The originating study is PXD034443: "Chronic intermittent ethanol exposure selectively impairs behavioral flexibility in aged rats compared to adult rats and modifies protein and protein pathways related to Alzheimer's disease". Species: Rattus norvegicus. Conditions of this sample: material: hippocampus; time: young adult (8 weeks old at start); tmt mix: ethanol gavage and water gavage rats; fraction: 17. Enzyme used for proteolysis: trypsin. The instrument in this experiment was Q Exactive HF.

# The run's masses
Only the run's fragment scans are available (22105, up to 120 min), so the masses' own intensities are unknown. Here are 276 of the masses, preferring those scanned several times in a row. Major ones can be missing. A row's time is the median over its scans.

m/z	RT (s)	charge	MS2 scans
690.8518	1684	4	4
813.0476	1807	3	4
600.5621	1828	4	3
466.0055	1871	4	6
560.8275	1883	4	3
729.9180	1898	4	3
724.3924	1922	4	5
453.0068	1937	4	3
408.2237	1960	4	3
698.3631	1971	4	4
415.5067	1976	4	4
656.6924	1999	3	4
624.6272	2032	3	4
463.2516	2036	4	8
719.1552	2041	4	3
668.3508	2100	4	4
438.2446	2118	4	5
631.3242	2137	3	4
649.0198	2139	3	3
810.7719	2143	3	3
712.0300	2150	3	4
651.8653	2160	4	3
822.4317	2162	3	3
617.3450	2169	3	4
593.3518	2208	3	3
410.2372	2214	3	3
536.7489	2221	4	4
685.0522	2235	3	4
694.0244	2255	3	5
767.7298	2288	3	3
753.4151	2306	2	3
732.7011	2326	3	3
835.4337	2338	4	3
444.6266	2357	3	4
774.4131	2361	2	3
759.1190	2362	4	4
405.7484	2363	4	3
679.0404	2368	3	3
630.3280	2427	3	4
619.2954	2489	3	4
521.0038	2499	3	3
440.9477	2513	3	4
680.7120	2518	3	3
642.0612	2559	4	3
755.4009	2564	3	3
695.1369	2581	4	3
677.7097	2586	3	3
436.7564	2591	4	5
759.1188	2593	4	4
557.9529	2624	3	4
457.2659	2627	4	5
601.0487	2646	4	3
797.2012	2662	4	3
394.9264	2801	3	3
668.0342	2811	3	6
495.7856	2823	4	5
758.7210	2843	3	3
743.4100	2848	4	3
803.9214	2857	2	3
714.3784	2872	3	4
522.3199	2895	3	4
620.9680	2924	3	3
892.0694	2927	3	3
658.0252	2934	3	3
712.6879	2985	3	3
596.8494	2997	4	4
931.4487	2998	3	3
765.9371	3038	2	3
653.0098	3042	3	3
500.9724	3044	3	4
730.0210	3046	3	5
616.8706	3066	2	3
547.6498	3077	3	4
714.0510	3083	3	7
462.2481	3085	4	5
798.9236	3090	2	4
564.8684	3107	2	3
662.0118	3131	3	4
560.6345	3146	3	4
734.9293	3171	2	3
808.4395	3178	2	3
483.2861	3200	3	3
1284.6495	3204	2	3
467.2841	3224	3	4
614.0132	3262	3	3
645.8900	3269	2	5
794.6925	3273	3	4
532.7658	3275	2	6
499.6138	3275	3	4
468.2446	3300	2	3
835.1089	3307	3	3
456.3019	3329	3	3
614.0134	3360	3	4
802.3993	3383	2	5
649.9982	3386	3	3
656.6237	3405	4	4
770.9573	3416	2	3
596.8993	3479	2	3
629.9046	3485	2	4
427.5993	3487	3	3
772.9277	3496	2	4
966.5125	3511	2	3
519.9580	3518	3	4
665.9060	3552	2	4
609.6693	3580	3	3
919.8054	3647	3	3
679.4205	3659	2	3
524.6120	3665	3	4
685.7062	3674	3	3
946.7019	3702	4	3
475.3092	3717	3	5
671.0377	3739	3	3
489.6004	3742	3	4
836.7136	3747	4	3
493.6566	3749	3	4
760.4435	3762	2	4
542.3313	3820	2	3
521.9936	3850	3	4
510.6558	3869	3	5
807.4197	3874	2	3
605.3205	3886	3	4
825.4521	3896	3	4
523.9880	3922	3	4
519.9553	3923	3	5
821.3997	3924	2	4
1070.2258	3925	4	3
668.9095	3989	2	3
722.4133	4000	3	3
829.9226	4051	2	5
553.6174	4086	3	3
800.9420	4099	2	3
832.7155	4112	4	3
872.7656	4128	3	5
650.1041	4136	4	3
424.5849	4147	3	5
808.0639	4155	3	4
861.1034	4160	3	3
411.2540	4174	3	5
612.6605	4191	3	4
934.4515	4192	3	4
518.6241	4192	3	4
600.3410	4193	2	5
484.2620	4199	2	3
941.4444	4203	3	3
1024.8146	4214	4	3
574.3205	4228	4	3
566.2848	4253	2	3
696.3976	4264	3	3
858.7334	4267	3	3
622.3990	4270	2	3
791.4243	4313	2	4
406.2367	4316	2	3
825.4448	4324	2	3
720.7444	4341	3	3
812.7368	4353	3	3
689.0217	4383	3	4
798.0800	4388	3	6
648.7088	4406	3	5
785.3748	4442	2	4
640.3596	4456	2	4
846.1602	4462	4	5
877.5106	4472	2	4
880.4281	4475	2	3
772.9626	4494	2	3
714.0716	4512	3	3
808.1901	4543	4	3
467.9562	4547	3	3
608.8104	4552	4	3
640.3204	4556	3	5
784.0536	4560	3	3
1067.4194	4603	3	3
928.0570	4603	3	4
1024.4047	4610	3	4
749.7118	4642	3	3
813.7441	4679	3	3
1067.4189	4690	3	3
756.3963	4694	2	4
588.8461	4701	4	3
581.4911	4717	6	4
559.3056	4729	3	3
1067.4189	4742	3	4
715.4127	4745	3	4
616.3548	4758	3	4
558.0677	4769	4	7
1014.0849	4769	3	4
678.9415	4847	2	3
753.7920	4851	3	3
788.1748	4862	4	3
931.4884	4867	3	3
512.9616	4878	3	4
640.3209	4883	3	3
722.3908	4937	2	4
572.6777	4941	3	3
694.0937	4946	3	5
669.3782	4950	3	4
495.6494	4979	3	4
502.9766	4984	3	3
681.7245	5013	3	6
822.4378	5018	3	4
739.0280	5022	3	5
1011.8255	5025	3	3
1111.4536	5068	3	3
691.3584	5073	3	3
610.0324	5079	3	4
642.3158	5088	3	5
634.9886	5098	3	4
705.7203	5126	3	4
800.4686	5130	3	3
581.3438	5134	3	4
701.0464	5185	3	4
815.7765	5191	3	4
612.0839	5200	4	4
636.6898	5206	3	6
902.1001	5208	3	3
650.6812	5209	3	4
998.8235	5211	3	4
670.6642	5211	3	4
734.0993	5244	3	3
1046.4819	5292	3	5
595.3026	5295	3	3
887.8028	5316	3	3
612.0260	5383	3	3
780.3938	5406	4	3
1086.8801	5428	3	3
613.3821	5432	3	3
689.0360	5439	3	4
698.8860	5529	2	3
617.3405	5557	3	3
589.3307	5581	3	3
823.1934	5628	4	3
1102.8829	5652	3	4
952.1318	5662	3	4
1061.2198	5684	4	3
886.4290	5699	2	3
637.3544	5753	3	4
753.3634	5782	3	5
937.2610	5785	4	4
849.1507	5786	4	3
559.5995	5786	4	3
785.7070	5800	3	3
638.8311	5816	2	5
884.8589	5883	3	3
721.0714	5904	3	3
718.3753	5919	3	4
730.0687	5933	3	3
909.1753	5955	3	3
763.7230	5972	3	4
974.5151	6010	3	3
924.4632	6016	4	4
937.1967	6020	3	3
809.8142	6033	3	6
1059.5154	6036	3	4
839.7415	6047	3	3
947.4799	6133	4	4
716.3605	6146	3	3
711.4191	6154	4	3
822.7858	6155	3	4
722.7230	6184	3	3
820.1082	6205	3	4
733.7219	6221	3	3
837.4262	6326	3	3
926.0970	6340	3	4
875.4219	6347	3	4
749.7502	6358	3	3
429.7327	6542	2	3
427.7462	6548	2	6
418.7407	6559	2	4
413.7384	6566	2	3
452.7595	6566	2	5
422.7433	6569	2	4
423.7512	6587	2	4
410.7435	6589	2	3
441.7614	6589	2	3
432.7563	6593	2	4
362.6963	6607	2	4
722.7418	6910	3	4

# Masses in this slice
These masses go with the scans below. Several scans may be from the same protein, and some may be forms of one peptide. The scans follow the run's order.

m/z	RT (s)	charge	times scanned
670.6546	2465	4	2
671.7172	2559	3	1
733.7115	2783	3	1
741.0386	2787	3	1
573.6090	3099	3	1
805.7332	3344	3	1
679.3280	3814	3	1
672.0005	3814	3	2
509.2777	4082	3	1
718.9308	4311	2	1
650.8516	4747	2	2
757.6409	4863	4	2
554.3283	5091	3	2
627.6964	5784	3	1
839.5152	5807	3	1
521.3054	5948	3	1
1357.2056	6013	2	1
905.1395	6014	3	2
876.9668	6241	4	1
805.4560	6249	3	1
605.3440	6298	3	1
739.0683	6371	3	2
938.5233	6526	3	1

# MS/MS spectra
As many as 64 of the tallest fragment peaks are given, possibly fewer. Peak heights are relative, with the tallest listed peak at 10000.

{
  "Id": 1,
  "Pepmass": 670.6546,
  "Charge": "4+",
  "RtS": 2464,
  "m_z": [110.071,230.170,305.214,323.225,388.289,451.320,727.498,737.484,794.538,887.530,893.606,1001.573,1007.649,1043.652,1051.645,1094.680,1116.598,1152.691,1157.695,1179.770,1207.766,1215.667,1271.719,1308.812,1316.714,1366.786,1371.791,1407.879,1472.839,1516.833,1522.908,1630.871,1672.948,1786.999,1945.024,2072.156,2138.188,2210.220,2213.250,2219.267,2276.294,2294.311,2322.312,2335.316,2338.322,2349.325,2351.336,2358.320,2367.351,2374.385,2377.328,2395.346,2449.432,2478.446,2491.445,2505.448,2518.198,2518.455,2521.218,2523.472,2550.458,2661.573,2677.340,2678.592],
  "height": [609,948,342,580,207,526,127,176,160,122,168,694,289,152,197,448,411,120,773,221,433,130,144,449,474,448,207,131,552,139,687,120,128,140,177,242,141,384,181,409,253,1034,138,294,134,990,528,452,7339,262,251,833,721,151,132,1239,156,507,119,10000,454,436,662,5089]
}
Peak labels:
- y1, 451.32
- y3, 1043.65
- y4, 1157.70
- y6, 1371.79
- y7, 1472.84
- y9, 1672.95
- y10, 1787.00
- b2, 794.54
- b3, 893.61
- b4, 1007.65
- b5, 1094.68
- b6, 1207.77
- b7, 1308.81
- b8, 1407.88
- b9, 1522.91
- a6, 1179.77
- tag ion, 305.21
Possible sequences:
1) [+304.2071]-GK[+304.2071]VNSITVDNC[+57.0215]K[+304.2071]K[+304.2071]: 90%
Source protein: Adenylyl cyclase-associated protein 2 (Cap2, P52481)

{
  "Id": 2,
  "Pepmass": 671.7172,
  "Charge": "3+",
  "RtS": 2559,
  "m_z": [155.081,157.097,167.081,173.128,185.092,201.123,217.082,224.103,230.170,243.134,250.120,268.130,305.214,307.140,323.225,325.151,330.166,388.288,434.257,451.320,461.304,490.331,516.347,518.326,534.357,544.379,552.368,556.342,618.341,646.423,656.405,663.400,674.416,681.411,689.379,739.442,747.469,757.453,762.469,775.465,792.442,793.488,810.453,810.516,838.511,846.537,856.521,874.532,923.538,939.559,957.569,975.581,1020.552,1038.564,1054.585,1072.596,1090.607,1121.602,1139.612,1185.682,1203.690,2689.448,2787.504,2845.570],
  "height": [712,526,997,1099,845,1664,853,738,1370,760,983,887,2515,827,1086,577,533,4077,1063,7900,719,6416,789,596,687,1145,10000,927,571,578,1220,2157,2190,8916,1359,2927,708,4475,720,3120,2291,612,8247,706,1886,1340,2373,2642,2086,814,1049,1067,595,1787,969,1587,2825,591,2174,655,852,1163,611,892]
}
Peak labels:
- y1, 451.32
- y2, 552.37
- y3, 681.41
- y4, 810.45
- y5, 923.54
- y6, 1038.56
- y7, 1139.61
- b2, 490.33
- b4, 674.42
- b5, 775.47
- b6, 874.53
- b7, 975.58
- b8, 1090.61
- b9, 1203.69
- y2-H2O, 534.36
- y3-H2O, 663.40
- y4-H2O, 792.44
- y6-H2O, 1020.55
- y7-H2O, 1121.60
- b4-H2O, 656.41
- b5-H2O, 757.45
- b6-H2O, 856.52
- b7-H2O, 957.57
- b8-H2O, 1072.60
- b9-H2O, 1185.68
- a4, 646.42
- a5, 747.47
- a6, 846.54
- internal-GP, 155.08
- internal-PS-CO, 157.10
- internal-PS-H2O, 167.08
- internal-TV-CO, 173.13
- internal-PS, 185.09
- internal-TV, 201.12
- internal-TD, 217.08
- internal-LE, 243.13
- internal-TDL, 330.17
- tag ion, 305.21
Possible sequences:
1) K[+304.2071]GPSTVTDLEETK[+304.2071]: 95%
Source protein: AP-2 complex subunit alpha-2 (Ap2a2, P18484)

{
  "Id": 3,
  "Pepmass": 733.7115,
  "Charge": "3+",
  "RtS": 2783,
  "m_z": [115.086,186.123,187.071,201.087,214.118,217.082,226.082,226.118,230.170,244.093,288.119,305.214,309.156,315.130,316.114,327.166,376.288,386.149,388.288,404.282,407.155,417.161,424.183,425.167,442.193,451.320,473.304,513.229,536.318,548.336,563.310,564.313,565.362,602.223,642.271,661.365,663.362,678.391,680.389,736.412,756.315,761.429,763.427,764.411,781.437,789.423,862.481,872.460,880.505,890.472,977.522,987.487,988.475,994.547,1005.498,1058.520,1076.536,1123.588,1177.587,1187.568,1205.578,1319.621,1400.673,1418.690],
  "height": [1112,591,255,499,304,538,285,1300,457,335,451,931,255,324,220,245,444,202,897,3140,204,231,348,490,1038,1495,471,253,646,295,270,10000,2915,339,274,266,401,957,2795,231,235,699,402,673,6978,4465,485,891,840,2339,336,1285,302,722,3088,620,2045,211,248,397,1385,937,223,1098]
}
Peak labels:
- y1, 451.32
- y2, 565.36
- y3, 680.39
- y4, 781.44
- y5, 880.51
- y6, 994.55
- y7, 1123.59
- b1, 404.28
- b2, 564.31
- b3, 661.37
- b4, 789.42
- b5, 890.47
- b6, 1005.50
- b7, 1076.54
- b8, 1205.58
- b9, 1319.62
- b10, 1418.69
- y2-NH3, 548.34
- y3-NH3, 663.36
- y4-H2O, 763.43
- y4-NH3, 764.41
- y6-NH3, 977.52
- b5-H2O, 872.46
- b6-H2O, 987.49
- b6-NH3, 988.48
- b7-H2O, 1058.52
- b8-H2O, 1187.57
- b10-H2O, 1400.67
- a1, 376.29
- a2, 536.32
- a4, 761.43
- a5, 862.48
- a8, 1177.59
- internal-NV-CO, 186.12
- internal-DA, 187.07
- internal-AE, 201.09
- internal-NV, 214.12
- internal-TD, 217.08
- internal-EN-H2O, 226.08
- internal-PQ, 226.12
- internal-EN, 244.09
- internal-TDA, 288.12
- internal-PQT-H2O, 309.16
- internal-AEN, 315.13
- internal-DAE, 316.11
- internal-PQT, 327.17
- internal-C[+57.0215]PQ, 386.15
- internal-TDAE, 417.16
- internal-PQTD, 442.19
- internal-PQTDA, 513.23
- internal-PQTDAE, 642.27
- tag ion, 305.21
Possible sequences:
1) [+304.2071]-VC[+57.0215]PQTDAENVTDNK[+304.2071]: 99%
Source protein: Kinesin-like protein KIF21A (Kif21a, D3ZCG2)

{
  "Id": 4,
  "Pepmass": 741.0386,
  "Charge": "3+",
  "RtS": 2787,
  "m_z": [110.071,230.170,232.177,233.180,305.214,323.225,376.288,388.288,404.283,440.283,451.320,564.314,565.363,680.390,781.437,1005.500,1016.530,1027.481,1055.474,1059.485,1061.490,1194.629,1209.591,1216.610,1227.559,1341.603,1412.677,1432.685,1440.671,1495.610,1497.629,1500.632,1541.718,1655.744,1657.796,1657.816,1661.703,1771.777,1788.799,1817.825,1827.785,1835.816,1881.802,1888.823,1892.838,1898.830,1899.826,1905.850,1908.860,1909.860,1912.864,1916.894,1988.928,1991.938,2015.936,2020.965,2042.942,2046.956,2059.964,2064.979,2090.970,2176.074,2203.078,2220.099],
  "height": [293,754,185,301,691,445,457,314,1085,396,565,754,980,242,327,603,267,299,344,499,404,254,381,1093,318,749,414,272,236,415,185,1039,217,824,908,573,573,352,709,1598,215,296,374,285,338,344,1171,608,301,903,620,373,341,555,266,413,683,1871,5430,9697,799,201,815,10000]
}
Against scan 3, this peptide measures about 21.98 Da heavier. The peaks in common include scan 3's b1, b2, b6, y1, y2, y3 and y4. Shifted by that mass: that scan's b8 to 1227.56, b9 to 1341.60, b10 to 1440.67.
Peak labels:
- y1, 451.32
- y2, 565.36
- y3, 680.39
- y4, 781.44
- y8, 1216.61
- y10, 1432.69
- y12, 1657.80
- y13, 1817.83
- b1, 404.28
- b2, 564.31
- b6, 1005.50
- b8, 1227.56
- b9, 1341.60
- b10, 1440.67
- b11, 1541.72
- a1, 376.29
- a10, 1412.68
- tag ion, 305.21
Possible sequences:
1) [+304.2071]-VC[+57.0215]PQTDAENVTDNK[+304.2071] and a sodium ion in place of a proton (+21.982 Da), position not fixed by the fragments: 90%
Source protein: Kinesin-like protein KIF21A (Kif21a, D3ZCG2)

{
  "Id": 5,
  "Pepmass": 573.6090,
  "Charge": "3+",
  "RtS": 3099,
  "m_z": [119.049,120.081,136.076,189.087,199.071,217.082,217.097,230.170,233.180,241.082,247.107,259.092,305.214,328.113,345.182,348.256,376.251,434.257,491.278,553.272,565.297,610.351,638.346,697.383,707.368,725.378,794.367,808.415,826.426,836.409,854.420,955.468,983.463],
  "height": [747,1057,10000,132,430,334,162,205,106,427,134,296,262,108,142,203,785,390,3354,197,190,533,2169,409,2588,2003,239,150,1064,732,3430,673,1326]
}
Peak labels:
- y4, 553.27
- y7, 854.42
- b1, 434.26
- b2, 565.30
- b4, 794.37
- y7-H2O, 836.41
- immonium F, 120.08
- immonium Y, 136.08
- tag ion, 305.21
Possible sequences:
1) [+304.2071]-EMNDAAT[-18.0106]FYTNR: 35%
2) none of these: 65%
Source protein: Adenylyl cyclase-associated protein 2 (Cap2, P52481), if the peptide is right

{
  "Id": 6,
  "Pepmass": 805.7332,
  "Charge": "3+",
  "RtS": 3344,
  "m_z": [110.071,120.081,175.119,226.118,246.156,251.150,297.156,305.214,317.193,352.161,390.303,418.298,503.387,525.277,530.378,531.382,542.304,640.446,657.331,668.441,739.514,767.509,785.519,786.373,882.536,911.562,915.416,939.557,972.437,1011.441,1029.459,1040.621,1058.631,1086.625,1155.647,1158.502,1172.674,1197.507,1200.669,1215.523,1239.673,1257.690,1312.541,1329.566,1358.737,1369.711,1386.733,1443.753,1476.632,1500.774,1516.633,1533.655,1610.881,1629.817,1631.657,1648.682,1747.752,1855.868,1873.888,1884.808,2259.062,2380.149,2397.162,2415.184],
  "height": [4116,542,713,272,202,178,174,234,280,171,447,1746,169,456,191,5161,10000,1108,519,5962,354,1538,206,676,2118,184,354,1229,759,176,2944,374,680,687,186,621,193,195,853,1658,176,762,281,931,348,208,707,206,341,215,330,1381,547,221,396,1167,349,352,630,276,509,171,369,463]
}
Peak labels:
- y1, 175.12
- y2, 246.16
- y3, 317.19
- y5, 542.30
- y6, 657.33
- y7, 786.37
- y8, 915.42
- y9, 972.44
- y10, 1029.46
- y11, 1158.50
- y12, 1215.52
- y13, 1329.57
- y14, 1476.63
- y15, 1533.66
- y16, 1648.68
- y17, 1747.75
- y18, 1884.81
- b1, 418.30
- b2, 531.38
- b3, 668.44
- b4, 767.51
- b5, 882.54
- b6, 939.56
- b7, 1086.63
- b8, 1200.67
- b9, 1257.69
- b10, 1386.73
- b11, 1443.75
- b12, 1500.77
- b13, 1629.82
- b15, 1873.89
- y5-NH3, 525.28
- y10-H2O, 1011.44
- y12-H2O, 1197.51
- y13-NH3, 1312.54
- y15-NH3, 1516.63
- y16-NH3, 1631.66
- b9-H2O, 1239.67
- b10-NH3, 1369.71
- b15-H2O, 1855.87
- a1, 390.30
- a2, 503.39
- a3, 640.45
- a4, 739.51
- a6, 911.56
- a7, 1058.63
- a8, 1172.67
- a10, 1358.74
- precursor, 2415.18
- internal-PQ, 226.12
- internal-LH, 251.15
- internal-PQA, 297.16
- internal-HVN[+0.9840], 352.16
- immonium H, 110.07
- immonium F, 120.08
- tag ion, 305.21
Possible sequences:
1) [+304.2071]-ILHVN[+0.9840]GFNGEGGEEDPQAAR: 99%
Source protein: Guanine nucleotide-binding protein G(s) subunit alpha isoforms short (Gnas, P63095)

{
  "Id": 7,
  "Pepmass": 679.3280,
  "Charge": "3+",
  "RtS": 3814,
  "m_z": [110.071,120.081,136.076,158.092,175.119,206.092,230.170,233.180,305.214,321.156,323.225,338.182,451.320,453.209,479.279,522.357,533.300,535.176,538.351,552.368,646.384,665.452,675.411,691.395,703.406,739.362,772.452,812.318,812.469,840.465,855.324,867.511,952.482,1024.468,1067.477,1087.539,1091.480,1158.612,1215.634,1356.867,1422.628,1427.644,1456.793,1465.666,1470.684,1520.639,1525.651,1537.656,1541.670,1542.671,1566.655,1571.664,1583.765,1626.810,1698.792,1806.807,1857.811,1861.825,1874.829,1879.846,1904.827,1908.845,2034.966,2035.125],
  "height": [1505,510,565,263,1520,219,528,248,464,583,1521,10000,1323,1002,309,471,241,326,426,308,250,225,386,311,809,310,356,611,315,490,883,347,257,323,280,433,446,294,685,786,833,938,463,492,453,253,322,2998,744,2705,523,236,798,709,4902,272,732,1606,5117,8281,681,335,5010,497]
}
Peak labels: no ion series assigned
Possible sequences: no peptide assigned

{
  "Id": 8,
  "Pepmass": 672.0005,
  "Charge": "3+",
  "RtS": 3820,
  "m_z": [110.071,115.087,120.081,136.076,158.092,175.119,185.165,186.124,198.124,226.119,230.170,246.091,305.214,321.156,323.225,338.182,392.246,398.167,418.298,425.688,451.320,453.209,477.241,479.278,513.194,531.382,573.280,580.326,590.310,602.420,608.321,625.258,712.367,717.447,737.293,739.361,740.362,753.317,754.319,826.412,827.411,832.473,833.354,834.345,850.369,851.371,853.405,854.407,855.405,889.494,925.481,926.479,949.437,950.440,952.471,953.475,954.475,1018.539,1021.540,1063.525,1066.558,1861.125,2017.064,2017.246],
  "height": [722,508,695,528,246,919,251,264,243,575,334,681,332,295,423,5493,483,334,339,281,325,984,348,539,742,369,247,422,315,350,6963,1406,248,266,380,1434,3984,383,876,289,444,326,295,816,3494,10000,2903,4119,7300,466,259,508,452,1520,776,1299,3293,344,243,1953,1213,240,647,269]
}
Peak labels:
- y1, 175.12
- y2, 338.18
- y3, 453.21
- y5, 625.26
- y6, 753.32
- y7, 850.37
- y7²⁺, 425.69
- y8, 949.44
- b1, 392.25
- b2, 479.28
- b3, 608.32
- b4, 739.36
- b5, 853.41
- b6, 952.47
- y1-NH3, 158.09
- y2-NH3, 321.16
- b3-H2O, 590.31
- a3, 580.33
- internal-PQGD, 398.17
- internal-PQGDD, 513.19
- immonium Y, 136.08
- tag ion, 305.21
Possible sequences:
1) [+304.2071]-SSEMNVLVPQGDDYR: 99%
Source protein: Adenylyl cyclase-associated protein 2 (Cap2, P52481)

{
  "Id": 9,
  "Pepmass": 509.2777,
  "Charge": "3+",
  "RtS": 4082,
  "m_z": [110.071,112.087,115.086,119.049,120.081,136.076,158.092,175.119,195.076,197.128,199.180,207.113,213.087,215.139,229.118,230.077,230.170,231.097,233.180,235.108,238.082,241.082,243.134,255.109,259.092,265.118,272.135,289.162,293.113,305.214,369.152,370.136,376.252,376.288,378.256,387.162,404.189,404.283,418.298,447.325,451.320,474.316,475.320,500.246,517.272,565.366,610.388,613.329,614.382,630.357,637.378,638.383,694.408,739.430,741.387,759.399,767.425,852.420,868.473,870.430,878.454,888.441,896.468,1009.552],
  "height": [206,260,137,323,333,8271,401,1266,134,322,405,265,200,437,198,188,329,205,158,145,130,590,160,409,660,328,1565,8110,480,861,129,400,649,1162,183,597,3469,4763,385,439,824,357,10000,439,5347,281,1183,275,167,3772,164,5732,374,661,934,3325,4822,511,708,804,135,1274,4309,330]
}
Peak labels:
- y1, 175.12
- y2, 289.16
- y3, 404.19
- y4, 517.27
- y5, 630.36
- y6, 759.40
- y7, 888.44
- b1, 404.28
- b2, 475.32
- b3, 638.38
- b4, 767.43
- b5, 896.47
- b6, 1009.55
- y1-NH3, 158.09
- y2-NH3, 272.14
- y3-NH3, 387.16
- y4-NH3, 500.25
- y5-NH3, 613.33
- y6-H2O, 741.39
- y7-H2O, 870.43
- b5-H2O, 878.45
- a1, 376.29
- a2, 447.33
- a3, 610.39
- a4, 739.43
- a5, 868.47
- internal-AY-CO, 207.11
- internal-EL-CO, 215.14
- internal-LD, 229.12
- internal-DN, 230.08
- internal-EE-CO, 231.10
- internal-AY, 235.11
- internal-EE-H2O, 241.08
- internal-EL, 243.13
- internal-EE, 259.09
- internal-YE-CO, 265.12
- internal-YE, 293.11
- immonium R-NH3, 112.09
- immonium Y, 136.08
- tag ion, 305.21
Possible sequences:
1) [+304.2071]-VAYEELLDNR: 99%
Source protein: Seizure 6-like protein 2 (Sez6l2, A6I9J3)

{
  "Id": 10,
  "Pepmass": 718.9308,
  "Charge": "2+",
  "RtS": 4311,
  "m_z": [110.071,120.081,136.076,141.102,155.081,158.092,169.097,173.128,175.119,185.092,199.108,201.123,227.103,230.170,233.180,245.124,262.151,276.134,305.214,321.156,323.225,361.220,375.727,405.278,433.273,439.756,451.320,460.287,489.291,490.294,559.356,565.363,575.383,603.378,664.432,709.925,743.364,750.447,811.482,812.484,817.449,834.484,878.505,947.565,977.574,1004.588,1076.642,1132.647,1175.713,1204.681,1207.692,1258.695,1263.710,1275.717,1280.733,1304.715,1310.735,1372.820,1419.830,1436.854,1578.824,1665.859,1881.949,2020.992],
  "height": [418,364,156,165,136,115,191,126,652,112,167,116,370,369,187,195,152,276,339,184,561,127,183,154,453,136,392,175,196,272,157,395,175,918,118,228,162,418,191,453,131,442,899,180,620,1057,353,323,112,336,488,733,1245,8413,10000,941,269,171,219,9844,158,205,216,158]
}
Peak labels:
- y1, 175.12
- y2, 262.15
- y3, 361.22
- y4, 460.29
- y5, 559.36
- y7, 834.48
- y8, 947.57
- y9, 1004.59
- b1, 433.27
- b2, 490.29
- b3, 603.38
- b4, 750.45
- b5, 878.51
- b6, 977.57
- b7, 1076.64
- b8, 1175.71
- y1-NH3, 158.09
- y2-NH3, 245.12
- y7-NH3, 817.45
- a1, 405.28
- a3, 575.38
- precursor-H2O²⁺, 709.93
- precursor, 1436.85
- immonium F, 120.08
- tag ion, 305.21
Possible sequences:
1) [+304.2071]-QGIFQVVVSR: 99%
Source protein: Sideroflexin-3 (Sfxn3, Q9JHY2)

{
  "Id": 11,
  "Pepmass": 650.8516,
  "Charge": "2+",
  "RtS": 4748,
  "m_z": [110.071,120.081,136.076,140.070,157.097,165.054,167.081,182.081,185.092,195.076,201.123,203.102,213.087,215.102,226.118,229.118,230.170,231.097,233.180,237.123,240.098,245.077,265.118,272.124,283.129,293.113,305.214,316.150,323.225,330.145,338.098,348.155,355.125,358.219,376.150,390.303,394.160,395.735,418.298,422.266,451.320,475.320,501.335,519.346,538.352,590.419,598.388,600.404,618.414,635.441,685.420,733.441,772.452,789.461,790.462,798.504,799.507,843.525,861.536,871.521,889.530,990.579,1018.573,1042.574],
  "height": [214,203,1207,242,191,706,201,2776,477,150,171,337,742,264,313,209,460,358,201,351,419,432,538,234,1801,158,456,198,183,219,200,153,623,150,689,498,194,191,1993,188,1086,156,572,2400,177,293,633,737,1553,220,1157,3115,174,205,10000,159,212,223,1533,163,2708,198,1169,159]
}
Peak labels:
- y1, 182.08
- y2, 283.13
- b1, 418.30
- b2, 519.35
- b3, 618.41
- b4, 733.44
- b5, 790.46
- b6, 889.53
- b7, 1018.57
- y2-H2O, 265.12
- y3-H2O, 394.16
- b2-H2O, 501.34
- b3-H2O, 600.40
- b5-H2O, 772.45
- b6-H2O, 871.52
- a1, 390.30
- a3, 590.42
- a6, 861.54
- a7, 990.58
- internal-GV, 157.10
- internal-TV, 201.12
- internal-ET-CO, 203.10
- internal-ET-H2O, 213.09
- internal-VD, 215.10
- internal-VE, 229.12
- internal-ET, 231.10
- internal-VDG, 272.12
- internal-TVD, 316.15
- immonium Y, 136.08
- tag ion, 305.21
Possible sequences:
1) [+304.2071]-LTVDGVETY: 99%
Source protein: Phosphatidylinositol 5-phosphate 4-kinase type-2 beta (Pip4k2b, O88377)

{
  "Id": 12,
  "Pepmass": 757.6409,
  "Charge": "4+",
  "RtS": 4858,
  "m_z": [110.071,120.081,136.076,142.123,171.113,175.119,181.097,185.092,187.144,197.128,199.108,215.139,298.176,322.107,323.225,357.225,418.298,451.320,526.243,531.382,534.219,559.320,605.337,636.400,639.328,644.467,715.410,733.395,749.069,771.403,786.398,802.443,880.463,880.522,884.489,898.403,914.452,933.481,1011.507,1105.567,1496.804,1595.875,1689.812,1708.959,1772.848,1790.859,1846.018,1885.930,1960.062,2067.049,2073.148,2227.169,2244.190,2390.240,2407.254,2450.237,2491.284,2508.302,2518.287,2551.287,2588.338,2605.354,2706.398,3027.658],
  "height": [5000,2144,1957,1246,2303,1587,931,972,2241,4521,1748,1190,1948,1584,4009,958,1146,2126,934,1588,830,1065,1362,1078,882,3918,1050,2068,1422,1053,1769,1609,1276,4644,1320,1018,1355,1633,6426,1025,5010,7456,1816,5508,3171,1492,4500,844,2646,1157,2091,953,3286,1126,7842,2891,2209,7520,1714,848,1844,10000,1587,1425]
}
Peak labels:
- y1, 175.12
- y4, 526.24
- y5, 639.33
- y6, 786.40
- y7, 914.45
- y8, 1011.51
- b2, 605.34
- b3, 733.40
- b4, 880.46
- b11, 1689.81
- b12, 1790.86
- b12-H2O, 1772.85
- b13-H2O, 1885.93
- immonium H, 110.07
- immonium F, 120.08
- immonium Y, 136.08
Possible sequences:
1) [+304.2071]-YHQFIVEC[+57.0215]HGNTLLPQFLGMYR: 99%
Source protein: Phosphatidylinositol 5-phosphate 4-kinase type-2 beta (Pip4k2b, O88377)

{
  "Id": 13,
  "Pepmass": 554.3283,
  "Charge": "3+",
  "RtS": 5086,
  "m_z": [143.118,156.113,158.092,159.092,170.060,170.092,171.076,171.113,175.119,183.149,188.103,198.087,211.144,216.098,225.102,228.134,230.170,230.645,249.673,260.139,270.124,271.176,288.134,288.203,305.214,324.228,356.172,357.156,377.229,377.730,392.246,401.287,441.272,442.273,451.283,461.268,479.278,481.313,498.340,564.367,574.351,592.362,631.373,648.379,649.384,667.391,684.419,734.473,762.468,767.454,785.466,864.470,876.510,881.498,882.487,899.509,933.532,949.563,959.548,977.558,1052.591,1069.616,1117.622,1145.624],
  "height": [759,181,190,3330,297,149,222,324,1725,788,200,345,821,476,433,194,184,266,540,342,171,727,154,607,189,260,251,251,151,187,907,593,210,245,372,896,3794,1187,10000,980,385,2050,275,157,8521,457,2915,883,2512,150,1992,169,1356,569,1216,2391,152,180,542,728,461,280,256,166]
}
Peak labels:
- y1, 175.12
- y2, 288.20
- y3, 401.29
- y4, 498.34
- y4²⁺, 249.67
- y5, 684.42
- y6, 785.47
- y7, 899.51
- y9, 1069.62
- b1, 392.25
- b2, 479.28
- b3, 592.36
- b4, 649.38
- b5, 762.47
- b6, 876.51
- b7, 977.56
- y1-NH3, 158.09
- y2-NH3, 271.18
- y4-NH3, 481.31
- y5-NH3, 667.39
- y6-H2O, 767.45
- y7-H2O, 881.50
- y7-NH3, 882.49
- y9-NH3, 1052.59
- b2-H2O, 461.27
- b3-H2O, 574.35
- b4-H2O, 631.37
- b7-H2O, 959.55
- b8-H2O, 1145.62
- a2, 451.28
- a3, 564.37
- a5, 734.47
- a7, 949.56
- internal-IG-CO, 143.12
- internal-IG, 171.11
- internal-PI-CO, 183.15
- internal-NT-CO, 188.10
- internal-NT-H2O, 198.09
- internal-PI, 211.14
- internal-NT, 216.10
- internal-LN, 228.13
- internal-TW-CO, 260.14
- internal-TW-H2O, 270.12
- internal-TW, 288.13
- internal-PII, 324.23
- immonium W, 159.09
- tag ion, 305.21
Possible sequences:
1) [+304.2071]-SSIGLNTWPIIR: 99%
Source protein: Serine racemase (Srr, Q76EQ0)

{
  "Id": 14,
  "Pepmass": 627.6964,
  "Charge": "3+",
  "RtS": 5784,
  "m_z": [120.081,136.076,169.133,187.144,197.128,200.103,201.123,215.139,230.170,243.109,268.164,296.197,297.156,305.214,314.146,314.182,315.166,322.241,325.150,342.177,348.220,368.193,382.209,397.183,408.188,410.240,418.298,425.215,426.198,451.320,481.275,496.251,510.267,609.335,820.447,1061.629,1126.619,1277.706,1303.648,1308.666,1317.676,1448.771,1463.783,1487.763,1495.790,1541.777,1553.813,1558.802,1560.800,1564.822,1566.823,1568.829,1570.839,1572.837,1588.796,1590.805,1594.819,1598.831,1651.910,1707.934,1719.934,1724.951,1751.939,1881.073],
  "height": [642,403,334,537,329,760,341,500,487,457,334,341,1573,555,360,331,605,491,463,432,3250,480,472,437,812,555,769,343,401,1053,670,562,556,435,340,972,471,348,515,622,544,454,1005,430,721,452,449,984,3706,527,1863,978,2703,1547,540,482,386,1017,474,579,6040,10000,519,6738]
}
Peak labels: no ion series assigned
Possible sequences: no reliable match

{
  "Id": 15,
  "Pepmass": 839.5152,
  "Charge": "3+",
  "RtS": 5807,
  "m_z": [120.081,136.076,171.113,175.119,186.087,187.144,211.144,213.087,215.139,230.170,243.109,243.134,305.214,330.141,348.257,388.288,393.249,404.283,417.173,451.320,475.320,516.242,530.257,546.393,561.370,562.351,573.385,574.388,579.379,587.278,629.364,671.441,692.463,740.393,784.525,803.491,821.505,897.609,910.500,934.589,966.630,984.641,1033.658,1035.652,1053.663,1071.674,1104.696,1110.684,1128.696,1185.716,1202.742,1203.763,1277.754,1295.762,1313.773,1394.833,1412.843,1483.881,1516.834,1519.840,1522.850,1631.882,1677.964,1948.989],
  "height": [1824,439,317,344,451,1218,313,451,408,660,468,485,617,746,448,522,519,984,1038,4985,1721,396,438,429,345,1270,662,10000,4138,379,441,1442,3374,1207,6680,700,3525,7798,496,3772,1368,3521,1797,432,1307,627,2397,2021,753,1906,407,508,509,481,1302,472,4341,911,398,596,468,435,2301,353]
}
Peak labels:
- y1, 451.32
- y2, 579.38
- y3, 692.46
- y4, 821.51
- y5, 934.59
- y6, 1033.66
- y7, 1104.70
- y8, 1203.76
- b1, 404.28
- b2, 475.32
- b3, 574.39
- b4, 671.44
- b5, 784.53
- b6, 897.61
- b7, 984.64
- b8, 1071.67
- b9, 1128.70
- b10, 1185.72
- b11, 1313.77
- b12, 1412.84
- b13, 1483.88
- y2-H2O, 561.37
- y2-NH3, 562.35
- y4-H2O, 803.49
- b7-H2O, 966.63
- b8-H2O, 1053.66
- b9-H2O, 1110.68
- b11-H2O, 1295.76
- b12-H2O, 1394.83
- a3, 546.39
- internal-AV, 171.11
- internal-GQ, 186.09
- internal-PL, 211.14
- internal-LE-CO, 215.14
- internal-GGQ, 243.11
- internal-LE, 243.13
- internal-SGGQ, 330.14
- tag ion, 305.21
Possible sequences:
1) [+304.2071]-VAVPLLSSGGQVAVLELQK[+304.2071]: 99%
Source protein: Coronin-7 (Coro7, O35828)

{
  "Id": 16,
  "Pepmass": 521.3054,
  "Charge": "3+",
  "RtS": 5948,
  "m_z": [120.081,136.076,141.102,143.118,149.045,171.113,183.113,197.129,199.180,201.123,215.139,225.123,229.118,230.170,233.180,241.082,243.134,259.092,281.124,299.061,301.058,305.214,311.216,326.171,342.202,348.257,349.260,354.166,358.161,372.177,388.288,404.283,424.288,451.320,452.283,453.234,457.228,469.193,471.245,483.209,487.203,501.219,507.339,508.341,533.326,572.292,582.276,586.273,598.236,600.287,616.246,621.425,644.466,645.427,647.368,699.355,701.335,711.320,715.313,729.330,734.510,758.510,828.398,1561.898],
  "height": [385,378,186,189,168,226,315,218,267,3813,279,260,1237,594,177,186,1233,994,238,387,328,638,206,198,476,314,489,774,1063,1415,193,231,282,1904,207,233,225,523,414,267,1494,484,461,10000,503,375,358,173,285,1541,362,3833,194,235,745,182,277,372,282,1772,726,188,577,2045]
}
Peak labels:
- y1, 451.32
- y2, 508.34
- y3, 621.43
- y3²⁺, 311.22
- y4, 734.51
- b2, 229.12
- b3, 358.16
- b4, 487.20
- b5, 600.29
- b6, 729.33
- b7, 828.40
- b4-H2O, 469.19
- b5-H2O, 582.28
- b6-H2O, 711.32
- a2, 201.12
- a5, 572.29
- a6, 701.34
- precursor, 1561.90
- internal-LG-CO, 143.12
- internal-LG, 171.11
- internal-LE-CO, 215.14
- internal-LE-H2O, 225.12
- internal-EE-H2O, 241.08
- internal-LE, 243.13
- internal-EE, 259.09
- internal-LEV, 342.20
- internal-LEE-H2O, 354.17
- internal-LEE, 372.18
- internal-ELEV, 471.25
- internal-EELE, 501.22
- tag ion, 305.21
Possible sequences:
1) DLEELEVILGK[+304.2071]: 99%
Source protein: Regulator of microtubule dynamics protein 3 (Rmdn3, Q66H15)

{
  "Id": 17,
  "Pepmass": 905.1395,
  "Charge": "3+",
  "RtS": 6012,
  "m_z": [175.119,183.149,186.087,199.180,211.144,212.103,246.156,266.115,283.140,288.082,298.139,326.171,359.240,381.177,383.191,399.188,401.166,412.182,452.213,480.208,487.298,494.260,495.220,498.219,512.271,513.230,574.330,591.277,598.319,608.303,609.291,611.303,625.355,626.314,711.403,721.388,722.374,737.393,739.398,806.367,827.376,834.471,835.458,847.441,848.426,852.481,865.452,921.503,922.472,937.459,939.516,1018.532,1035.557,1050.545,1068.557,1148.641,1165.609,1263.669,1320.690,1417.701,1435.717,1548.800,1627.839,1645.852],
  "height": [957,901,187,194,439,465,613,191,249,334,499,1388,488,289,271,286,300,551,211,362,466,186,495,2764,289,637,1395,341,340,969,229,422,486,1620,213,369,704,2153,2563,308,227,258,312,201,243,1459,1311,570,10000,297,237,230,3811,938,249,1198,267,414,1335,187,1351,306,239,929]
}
Peak labels:
- y1, 175.12
- y2, 246.16
- y3, 359.24
- y4, 487.30
- y5, 574.33
- y6, 737.39
- y7, 865.45
- y8, 922.47
- y9, 1035.56
- y10, 1148.64
- y11, 1263.67
- y12, 1320.69
- y13, 1435.72
- y14, 1548.80
- y15, 1645.85
- b2, 212.10
- b3, 283.14
- b4, 412.18
- b5, 513.23
- b6, 626.31
- b7, 739.40
- b8, 852.48
- b9, 939.52
- b10, 1068.56
- b11, 1165.61
- y7-H2O, 847.44
- y7-NH3, 848.43
- y9-NH3, 1018.53
- y13-H2O, 1417.70
- y15-H2O, 1627.84
- b3-NH3, 266.12
- b5-H2O, 495.22
- b6-H2O, 608.30
- b6-NH3, 609.29
- b7-H2O, 721.39
- b7-NH3, 722.37
- b8-H2O, 834.47
- b8-NH3, 835.46
- b9-H2O, 921.50
- b10-H2O, 1050.55
- a6, 598.32
- a7, 711.40
- internal-PL-CO, 183.15
- internal-GQ, 186.09
- internal-PL, 211.14
- internal-DGD, 288.08
- internal-PAE, 298.14
- internal-PLD, 326.17
- internal-PLDG, 383.19
- internal-PAET, 399.19
- internal-LDGD, 401.17
- internal-PLDGD, 498.22
- internal-PAETL, 512.27
- internal-PLDGDL, 611.30
- internal-PAETLL, 625.36
Possible sequences:
1) NPAETLLLSEPLDGDLLGQYSQLAR: 99%
Source protein: Deaminated glutathione amidase (Nit1, Q7TQ94)

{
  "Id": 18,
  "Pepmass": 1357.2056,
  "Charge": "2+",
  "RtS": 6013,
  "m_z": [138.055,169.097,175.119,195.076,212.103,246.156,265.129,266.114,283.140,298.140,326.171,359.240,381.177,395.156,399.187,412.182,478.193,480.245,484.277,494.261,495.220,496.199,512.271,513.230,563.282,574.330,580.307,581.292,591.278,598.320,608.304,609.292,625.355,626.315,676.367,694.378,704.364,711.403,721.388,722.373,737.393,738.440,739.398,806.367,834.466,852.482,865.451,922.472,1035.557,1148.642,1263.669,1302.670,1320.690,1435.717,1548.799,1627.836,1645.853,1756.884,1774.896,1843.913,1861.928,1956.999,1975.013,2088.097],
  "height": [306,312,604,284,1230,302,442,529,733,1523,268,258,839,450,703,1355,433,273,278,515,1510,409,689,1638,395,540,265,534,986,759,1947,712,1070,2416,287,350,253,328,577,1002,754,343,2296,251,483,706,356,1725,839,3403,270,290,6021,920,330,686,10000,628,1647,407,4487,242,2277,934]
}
The same neutral mass as scan 17, at another charge and at about the same time. Recurring here: that scan's y8, y9, y10, y11, y12, y13, y14 and y15.
Peak labels:
- y1, 175.12
- y2, 246.16
- y3, 359.24
- y5, 574.33
- y6, 737.39
- y7, 865.45
- y8, 922.47
- y9, 1035.56
- y10, 1148.64
- y11, 1263.67
- y12, 1320.69
- y13, 1435.72
- y14, 1548.80
- y15, 1645.85
- y16, 1774.90
- y17, 1861.93
- y18, 1975.01
- y19, 2088.10
- b2, 212.10
- b3, 283.14
- b4, 412.18
- b5, 513.23
- b6, 626.32
- b7, 739.40
- b8, 852.48
- y12-H2O, 1302.67
- y15-H2O, 1627.84
- y16-H2O, 1756.88
- y17-H2O, 1843.91
- y18-H2O, 1957.00
- b2-NH3, 195.08
- b3-H2O, 265.13
- b3-NH3, 266.11
- b4-NH3, 395.16
- b5-H2O, 495.22
- b5-NH3, 496.20
- b6-H2O, 608.30
- b6-NH3, 609.29
- b7-H2O, 721.39
- b7-NH3, 722.37
- b8-H2O, 834.47
- a6, 598.32
- a7, 711.40
- internal-PA, 169.10
- internal-PAE, 298.14
- internal-PLD, 326.17
- internal-PAET, 399.19
- internal-PAETL, 512.27
- internal-PAETLL, 625.36
Possible sequences:
1) NPAETLLLSEPLDGDLLGQYSQLAR: 99%
Source protein: Deaminated glutathione amidase (Nit1, Q7TQ94)

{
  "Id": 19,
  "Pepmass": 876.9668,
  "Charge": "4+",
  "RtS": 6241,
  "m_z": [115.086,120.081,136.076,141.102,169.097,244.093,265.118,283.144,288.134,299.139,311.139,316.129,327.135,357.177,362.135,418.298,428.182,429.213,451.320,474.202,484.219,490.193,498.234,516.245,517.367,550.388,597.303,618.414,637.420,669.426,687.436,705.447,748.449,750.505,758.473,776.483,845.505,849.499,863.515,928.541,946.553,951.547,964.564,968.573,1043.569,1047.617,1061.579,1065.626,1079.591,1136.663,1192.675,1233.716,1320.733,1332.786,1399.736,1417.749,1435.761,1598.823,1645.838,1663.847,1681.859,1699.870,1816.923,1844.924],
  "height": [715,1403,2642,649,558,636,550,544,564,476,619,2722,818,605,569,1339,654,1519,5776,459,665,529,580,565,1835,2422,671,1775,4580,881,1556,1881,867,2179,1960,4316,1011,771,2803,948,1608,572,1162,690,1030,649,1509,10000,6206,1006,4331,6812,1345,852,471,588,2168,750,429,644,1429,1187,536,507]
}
Peak labels:
- y1, 451.32
- y2, 550.39
- y3, 637.42
- y4, 750.51
- y5, 968.57
- y6, 1065.63
- y7, 1136.66
- y8, 1233.72
- y9, 1332.79
- b1, 418.30
- b2, 517.37
- b3, 618.41
- b4, 705.45
- b5, 776.48
- b6, 863.52
- b7, 964.56
- b8, 1079.59
- b9, 1192.68
- b10, 1320.73
- b11, 1435.76
- b12, 1598.82
- b13, 1699.87
- y5-NH3, 951.55
- y6-H2O, 1047.62
- b4-H2O, 687.44
- b5-H2O, 758.47
- b6-H2O, 845.51
- b7-H2O, 946.55
- b8-H2O, 1061.58
- b11-H2O, 1417.75
- b13-H2O, 1681.86
- b14-H2O, 1844.92
- internal-PA-CO, 141.10
- internal-PA, 169.10
- internal-QD, 244.09
- internal-YT, 265.12
- internal-YF-CO, 283.14
- internal-PW[+31.9898]-CO, 288.13
- internal-YY-CO, 299.14
- internal-YF, 311.14
- internal-PW[+31.9898], 316.13
- internal-YY, 327.14
- internal-DLQ, 357.18
- internal-YTY, 428.18
- internal-PW[+31.9898]L, 429.21
- internal-YYF, 474.20
- internal-PAPW[+31.9898], 484.22
- internal-PW[+31.9898]LS, 516.25
- internal-PAPW[+31.9898]L, 597.30
- immonium F, 120.08
- immonium Y, 136.08
Possible sequences:
1) [+304.2071]-IVTSASTDLQDYTYYFVPAPW[+31.9898]LSVK[+304.2071]: 90%
Source protein: AP-2 complex subunit alpha-2 (Ap2a2, P18484)

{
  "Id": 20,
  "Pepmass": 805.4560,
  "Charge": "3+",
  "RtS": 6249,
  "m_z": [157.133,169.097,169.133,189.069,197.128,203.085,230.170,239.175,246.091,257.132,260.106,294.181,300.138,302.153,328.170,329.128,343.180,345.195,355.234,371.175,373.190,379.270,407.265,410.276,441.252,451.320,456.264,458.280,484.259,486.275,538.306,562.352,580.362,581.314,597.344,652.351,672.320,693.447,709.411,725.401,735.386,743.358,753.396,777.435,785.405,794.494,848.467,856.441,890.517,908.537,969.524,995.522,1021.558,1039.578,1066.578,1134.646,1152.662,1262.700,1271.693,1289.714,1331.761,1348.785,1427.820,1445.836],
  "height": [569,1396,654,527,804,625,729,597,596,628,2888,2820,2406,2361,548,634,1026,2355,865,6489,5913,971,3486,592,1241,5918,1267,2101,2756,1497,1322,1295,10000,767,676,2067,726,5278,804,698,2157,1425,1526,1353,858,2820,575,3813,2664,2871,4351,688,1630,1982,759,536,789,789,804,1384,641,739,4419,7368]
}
Peak labels:
- y1, 451.32
- y2, 580.36
- y3, 693.45
- y4, 794.49
- y5, 908.54
- y6, 1039.58
- y7, 1152.66
- y9, 1348.79
- y10, 1445.84
- b3, 302.15
- b4, 373.19
- b5, 486.28
- b8, 785.41
- b9, 856.44
- b10, 969.52
- b11, 1066.58
- b13, 1262.70
- y2-H2O, 562.35
- y6-H2O, 1021.56
- y7-H2O, 1134.65
- y9-NH3, 1331.76
- y10-H2O, 1427.82
- a4, 345.20
- a5, 458.28
- internal-PA, 169.10
- internal-PV-CO, 169.13
- internal-GM, 189.07
- internal-PV, 197.13
- internal-MA, 203.09
- internal-MN, 246.09
- internal-GMA, 260.11
- internal-PPV, 294.18
- internal-PAM, 300.14
- internal-PAMA, 371.18
- internal-IPPV, 407.27
- internal-PVIM, 441.25
- internal-PAMAI, 484.26
- internal-PPVIM, 538.31
- internal-PAMAIP, 581.31
- internal-PPVIMN, 652.35
Possible sequences:
1) IGMAIPAMAIPPVIMNTLEK[+304.2071]: 99%
Source protein: Sideroflexin-3 (Sfxn3, Q9JHY2)

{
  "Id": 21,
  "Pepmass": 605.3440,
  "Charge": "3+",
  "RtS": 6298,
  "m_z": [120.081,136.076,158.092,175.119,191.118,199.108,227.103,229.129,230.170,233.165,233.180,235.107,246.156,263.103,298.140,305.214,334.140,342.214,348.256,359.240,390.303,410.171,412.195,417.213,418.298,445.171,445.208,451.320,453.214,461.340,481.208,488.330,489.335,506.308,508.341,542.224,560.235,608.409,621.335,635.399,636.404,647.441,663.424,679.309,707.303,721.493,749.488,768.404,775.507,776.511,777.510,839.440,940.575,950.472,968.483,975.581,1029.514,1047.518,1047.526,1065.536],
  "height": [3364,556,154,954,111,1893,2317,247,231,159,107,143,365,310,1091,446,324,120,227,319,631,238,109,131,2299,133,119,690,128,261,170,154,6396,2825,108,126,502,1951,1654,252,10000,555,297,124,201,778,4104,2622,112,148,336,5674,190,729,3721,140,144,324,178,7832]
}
Peak labels:
- y1, 175.12
- y2, 246.16
- y3, 359.24
- y4, 506.31
- y5, 621.34
- y6, 768.40
- y7, 839.44
- y8, 968.48
- y9, 1065.54
- b1, 418.30
- b2, 489.34
- b3, 636.40
- b4, 749.49
- b6, 975.58
- y1-NH3, 158.09
- y2-NH3, 229.13
- y3-NH3, 342.21
- y8-H2O, 950.47
- y9-H2O, 1047.53
- a1, 390.30
- a2, 461.34
- a3, 608.41
- a4, 721.49
- internal-PE-CO, 199.11
- internal-PE, 227.10
- internal-FD-CO, 235.11
- internal-FD, 263.10
- internal-PEA, 298.14
- internal-AFD, 334.14
- internal-FDF, 410.17
- internal-PEAF, 445.21
- internal-AFDF, 481.21
- internal-PEAFD, 560.24
- internal-PEAFDF, 707.30
- immonium F, 120.08
- tag ion, 305.21
Possible sequences:
1) [+304.2071]-LAFLPEAFDFIAR: 99%
Source protein: Deaminated glutathione amidase (Nit1, Q7TQ94)

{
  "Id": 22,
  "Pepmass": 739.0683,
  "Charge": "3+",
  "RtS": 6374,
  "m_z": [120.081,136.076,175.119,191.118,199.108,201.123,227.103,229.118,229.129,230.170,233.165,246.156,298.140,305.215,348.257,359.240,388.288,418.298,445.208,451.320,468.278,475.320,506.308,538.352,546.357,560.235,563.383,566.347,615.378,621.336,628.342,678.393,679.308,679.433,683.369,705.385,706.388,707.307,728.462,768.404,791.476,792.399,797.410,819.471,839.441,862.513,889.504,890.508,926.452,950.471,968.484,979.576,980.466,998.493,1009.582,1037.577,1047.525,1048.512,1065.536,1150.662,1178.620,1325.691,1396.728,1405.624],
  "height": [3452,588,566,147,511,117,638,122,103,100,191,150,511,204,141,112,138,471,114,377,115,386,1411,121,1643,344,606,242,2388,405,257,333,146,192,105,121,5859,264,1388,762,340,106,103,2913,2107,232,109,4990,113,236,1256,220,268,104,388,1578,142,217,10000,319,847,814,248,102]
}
Relative to scan 21, the neutral mass is about 401.17 Da heavier. Recurring here: scan 21's y2, y3, y4, y5, y6, y7, y8 and y9. Moved by the same mass: that scan's b2 to 890.51 (b6 here), b3 to 1037.58 (b7 here), b4 to 1150.66 (b8 here).
Peak labels:
- y1, 175.12
- y2, 246.16
- y3, 359.24
- y4, 506.31
- y5, 621.34
- y6, 768.40
- y7, 839.44
- y8, 968.48
- y9, 1065.54
- y10, 1178.62
- y11, 1325.69
- y12, 1396.73
- b1, 418.30
- b2, 475.32
- b3, 546.36
- b4, 706.39
- b5, 819.47
- b6, 890.51
- b7, 1037.58
- b8, 1150.66
- y2-NH3, 229.13
- y8-H2O, 950.47
- y9-H2O, 1047.53
- y9-NH3, 1048.51
- a4, 678.39
- a5, 791.48
- a6, 862.51
- a7, 1009.58
- internal-PE-CO, 199.11
- internal-PE, 227.10
- internal-PEA, 298.14
- internal-PEAF, 445.21
- internal-PEAFD, 560.24
- internal-PEAFDF, 707.31
- immonium F, 120.08
- tag ion, 305.22
Possible sequences:
1) [+304.2071]-LGAC[+57.0215]LAFLPEAFDFIAR: 99%
Source protein: Deaminated glutathione amidase (Nit1, Q7TQ94)

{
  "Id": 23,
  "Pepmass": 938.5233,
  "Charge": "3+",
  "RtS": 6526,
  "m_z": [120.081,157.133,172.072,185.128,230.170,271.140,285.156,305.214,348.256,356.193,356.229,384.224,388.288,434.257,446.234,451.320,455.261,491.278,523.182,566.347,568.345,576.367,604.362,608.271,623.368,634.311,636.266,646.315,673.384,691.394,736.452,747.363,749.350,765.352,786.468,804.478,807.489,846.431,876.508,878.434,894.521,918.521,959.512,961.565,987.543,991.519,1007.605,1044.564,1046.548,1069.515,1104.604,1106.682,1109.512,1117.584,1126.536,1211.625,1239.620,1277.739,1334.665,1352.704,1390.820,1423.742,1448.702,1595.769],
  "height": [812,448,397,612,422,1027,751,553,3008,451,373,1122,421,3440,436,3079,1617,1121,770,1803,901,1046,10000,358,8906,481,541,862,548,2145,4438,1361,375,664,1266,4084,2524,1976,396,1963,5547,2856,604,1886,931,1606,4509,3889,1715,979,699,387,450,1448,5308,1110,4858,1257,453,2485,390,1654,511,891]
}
Peak labels:
- y1, 451.32
- y2, 566.35
- y3, 623.37
- y4, 736.45
- y5, 807.49
- y6, 894.52
- y7, 1007.61
- y8, 1106.68
- y10, 1277.74
- y11, 1390.82
- b1, 434.26
- b2, 491.28
- b3, 604.36
- b4, 691.39
- b5, 804.48
- b6, 918.52
- b7, 1069.52
- b8, 1126.54
- b9, 1239.62
- b10, 1352.70
- b11, 1423.74
- y6-H2O, 876.51
- b4-H2O, 673.38
- b5-H2O, 786.47
- b8-NH3, 1109.51
- a3, 576.37
- a9, 1211.63
- internal-LA-CO, 157.13
- internal-GN, 172.07
- internal-LA, 185.13
- internal-GNV, 271.14
- internal-LGN, 285.16
- internal-ALGN, 356.19
- internal-LGNV, 384.22
- tag ion, 305.21
Possible sequences:
1) [+304.2071]-EGISINC[+47.9847]GLLALGNVISALGDK[+304.2071]: 90%
Source protein: Kinesin-like protein KIF21A (Kif21a, D3ZCG2)

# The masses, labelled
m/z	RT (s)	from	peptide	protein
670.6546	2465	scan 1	[+304.2071]-GK[+304.2071]VNSITVDNC[+57.0215]K[+304.2071]K[+304.2071]	Cap2
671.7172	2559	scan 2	K[+304.2071]GPSTVTDLEETK[+304.2071]	Ap2a2
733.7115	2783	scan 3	[+304.2071]-VC[+57.0215]PQTDAENVTDNK[+304.2071]	Kif21a
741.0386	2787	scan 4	[+304.2071]-VC[+57.0215]PQTDAENVTDNK[+304.2071] plus a sodium ion in place of a proton (+21.982 Da), site not determined	Kif21a
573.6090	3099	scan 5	[+304.2071]-EMNDAAT[-18.0106]FYTNR (only a guess)	Cap2, if the peptide is right
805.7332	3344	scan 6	[+304.2071]-ILHVN[+0.9840]GFNGEGGEEDPQAAR	Gnas
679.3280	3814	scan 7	unknown	-
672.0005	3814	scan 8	[+304.2071]-SSEMNVLVPQGDDYR	Cap2
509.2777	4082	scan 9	[+304.2071]-VAYEELLDNR	Sez6l2
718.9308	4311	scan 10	[+304.2071]-QGIFQVVVSR	Sfxn3
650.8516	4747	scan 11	[+304.2071]-LTVDGVETY	Pip4k2b
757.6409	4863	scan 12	[+304.2071]-YHQFIVEC[+57.0215]HGNTLLPQFLGMYR	Pip4k2b
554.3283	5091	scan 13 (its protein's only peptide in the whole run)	[+304.2071]-SSIGLNTWPIIR	Srr (rests on one peptide)
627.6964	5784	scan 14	unknown	-
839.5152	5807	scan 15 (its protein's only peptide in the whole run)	[+304.2071]-VAVPLLSSGGQVAVLELQK[+304.2071]	Coro7 (rests on one peptide)
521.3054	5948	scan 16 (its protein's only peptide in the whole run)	DLEELEVILGK[+304.2071]	Rmdn3 (rests on one peptide)
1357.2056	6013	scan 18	NPAETLLLSEPLDGDLLGQYSQLAR	Nit1
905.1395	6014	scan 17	NPAETLLLSEPLDGDLLGQYSQLAR	Nit1
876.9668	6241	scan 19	[+304.2071]-IVTSASTDLQDYTYYFVPAPW[+31.9898]LSVK[+304.2071]	Ap2a2
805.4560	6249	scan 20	IGMAIPAMAIPPVIMNTLEK[+304.2071]	Sfxn3
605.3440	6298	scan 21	[+304.2071]-LAFLPEAFDFIAR	Nit1
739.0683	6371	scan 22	[+304.2071]-LGAC[+57.0215]LAFLPEAFDFIAR	Nit1
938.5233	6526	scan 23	[+304.2071]-EGISINC[+47.9847]GLLALGNVISALGDK[+304.2071]	Kif21a

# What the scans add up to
- Scans 1 and 8: 2 peptides of Adenylyl cyclase-associated protein 2 (Cap2, P52481). These scans cover residues 368-380 and 437-451 of its 477 residues. Scan 5 may belong here too.
- Scans 2 and 19: 2 peptides of AP-2 complex subunit alpha-2 (Ap2a2, P18484). These scans cover residues 236-260 and 619-631 of its 938 residues.
- Scans 3, 4 and 23: 2 peptides of Kinesin-like protein KIF21A (Kif21a, D3ZCG2). These scans cover residues 239-252 and 293-314 of its 1672 residues.
- Scans 10 and 20: 2 peptides of Sideroflexin-3 (Sfxn3, Q9JHY2). These scans cover residues 223-252 of its 321 residues.
- Scans 11 and 12: 2 peptides of Phosphatidylinositol 5-phosphate 4-kinase type-2 beta (Pip4k2b, O88377). These scans cover residues 167-197 of its 416 residues.
- Scans 17, 18, 21 and 22: 3 peptides of Deaminated glutathione amidase (Nit1, Q7TQ94). These scans cover residues 78-119 of its 327 residues.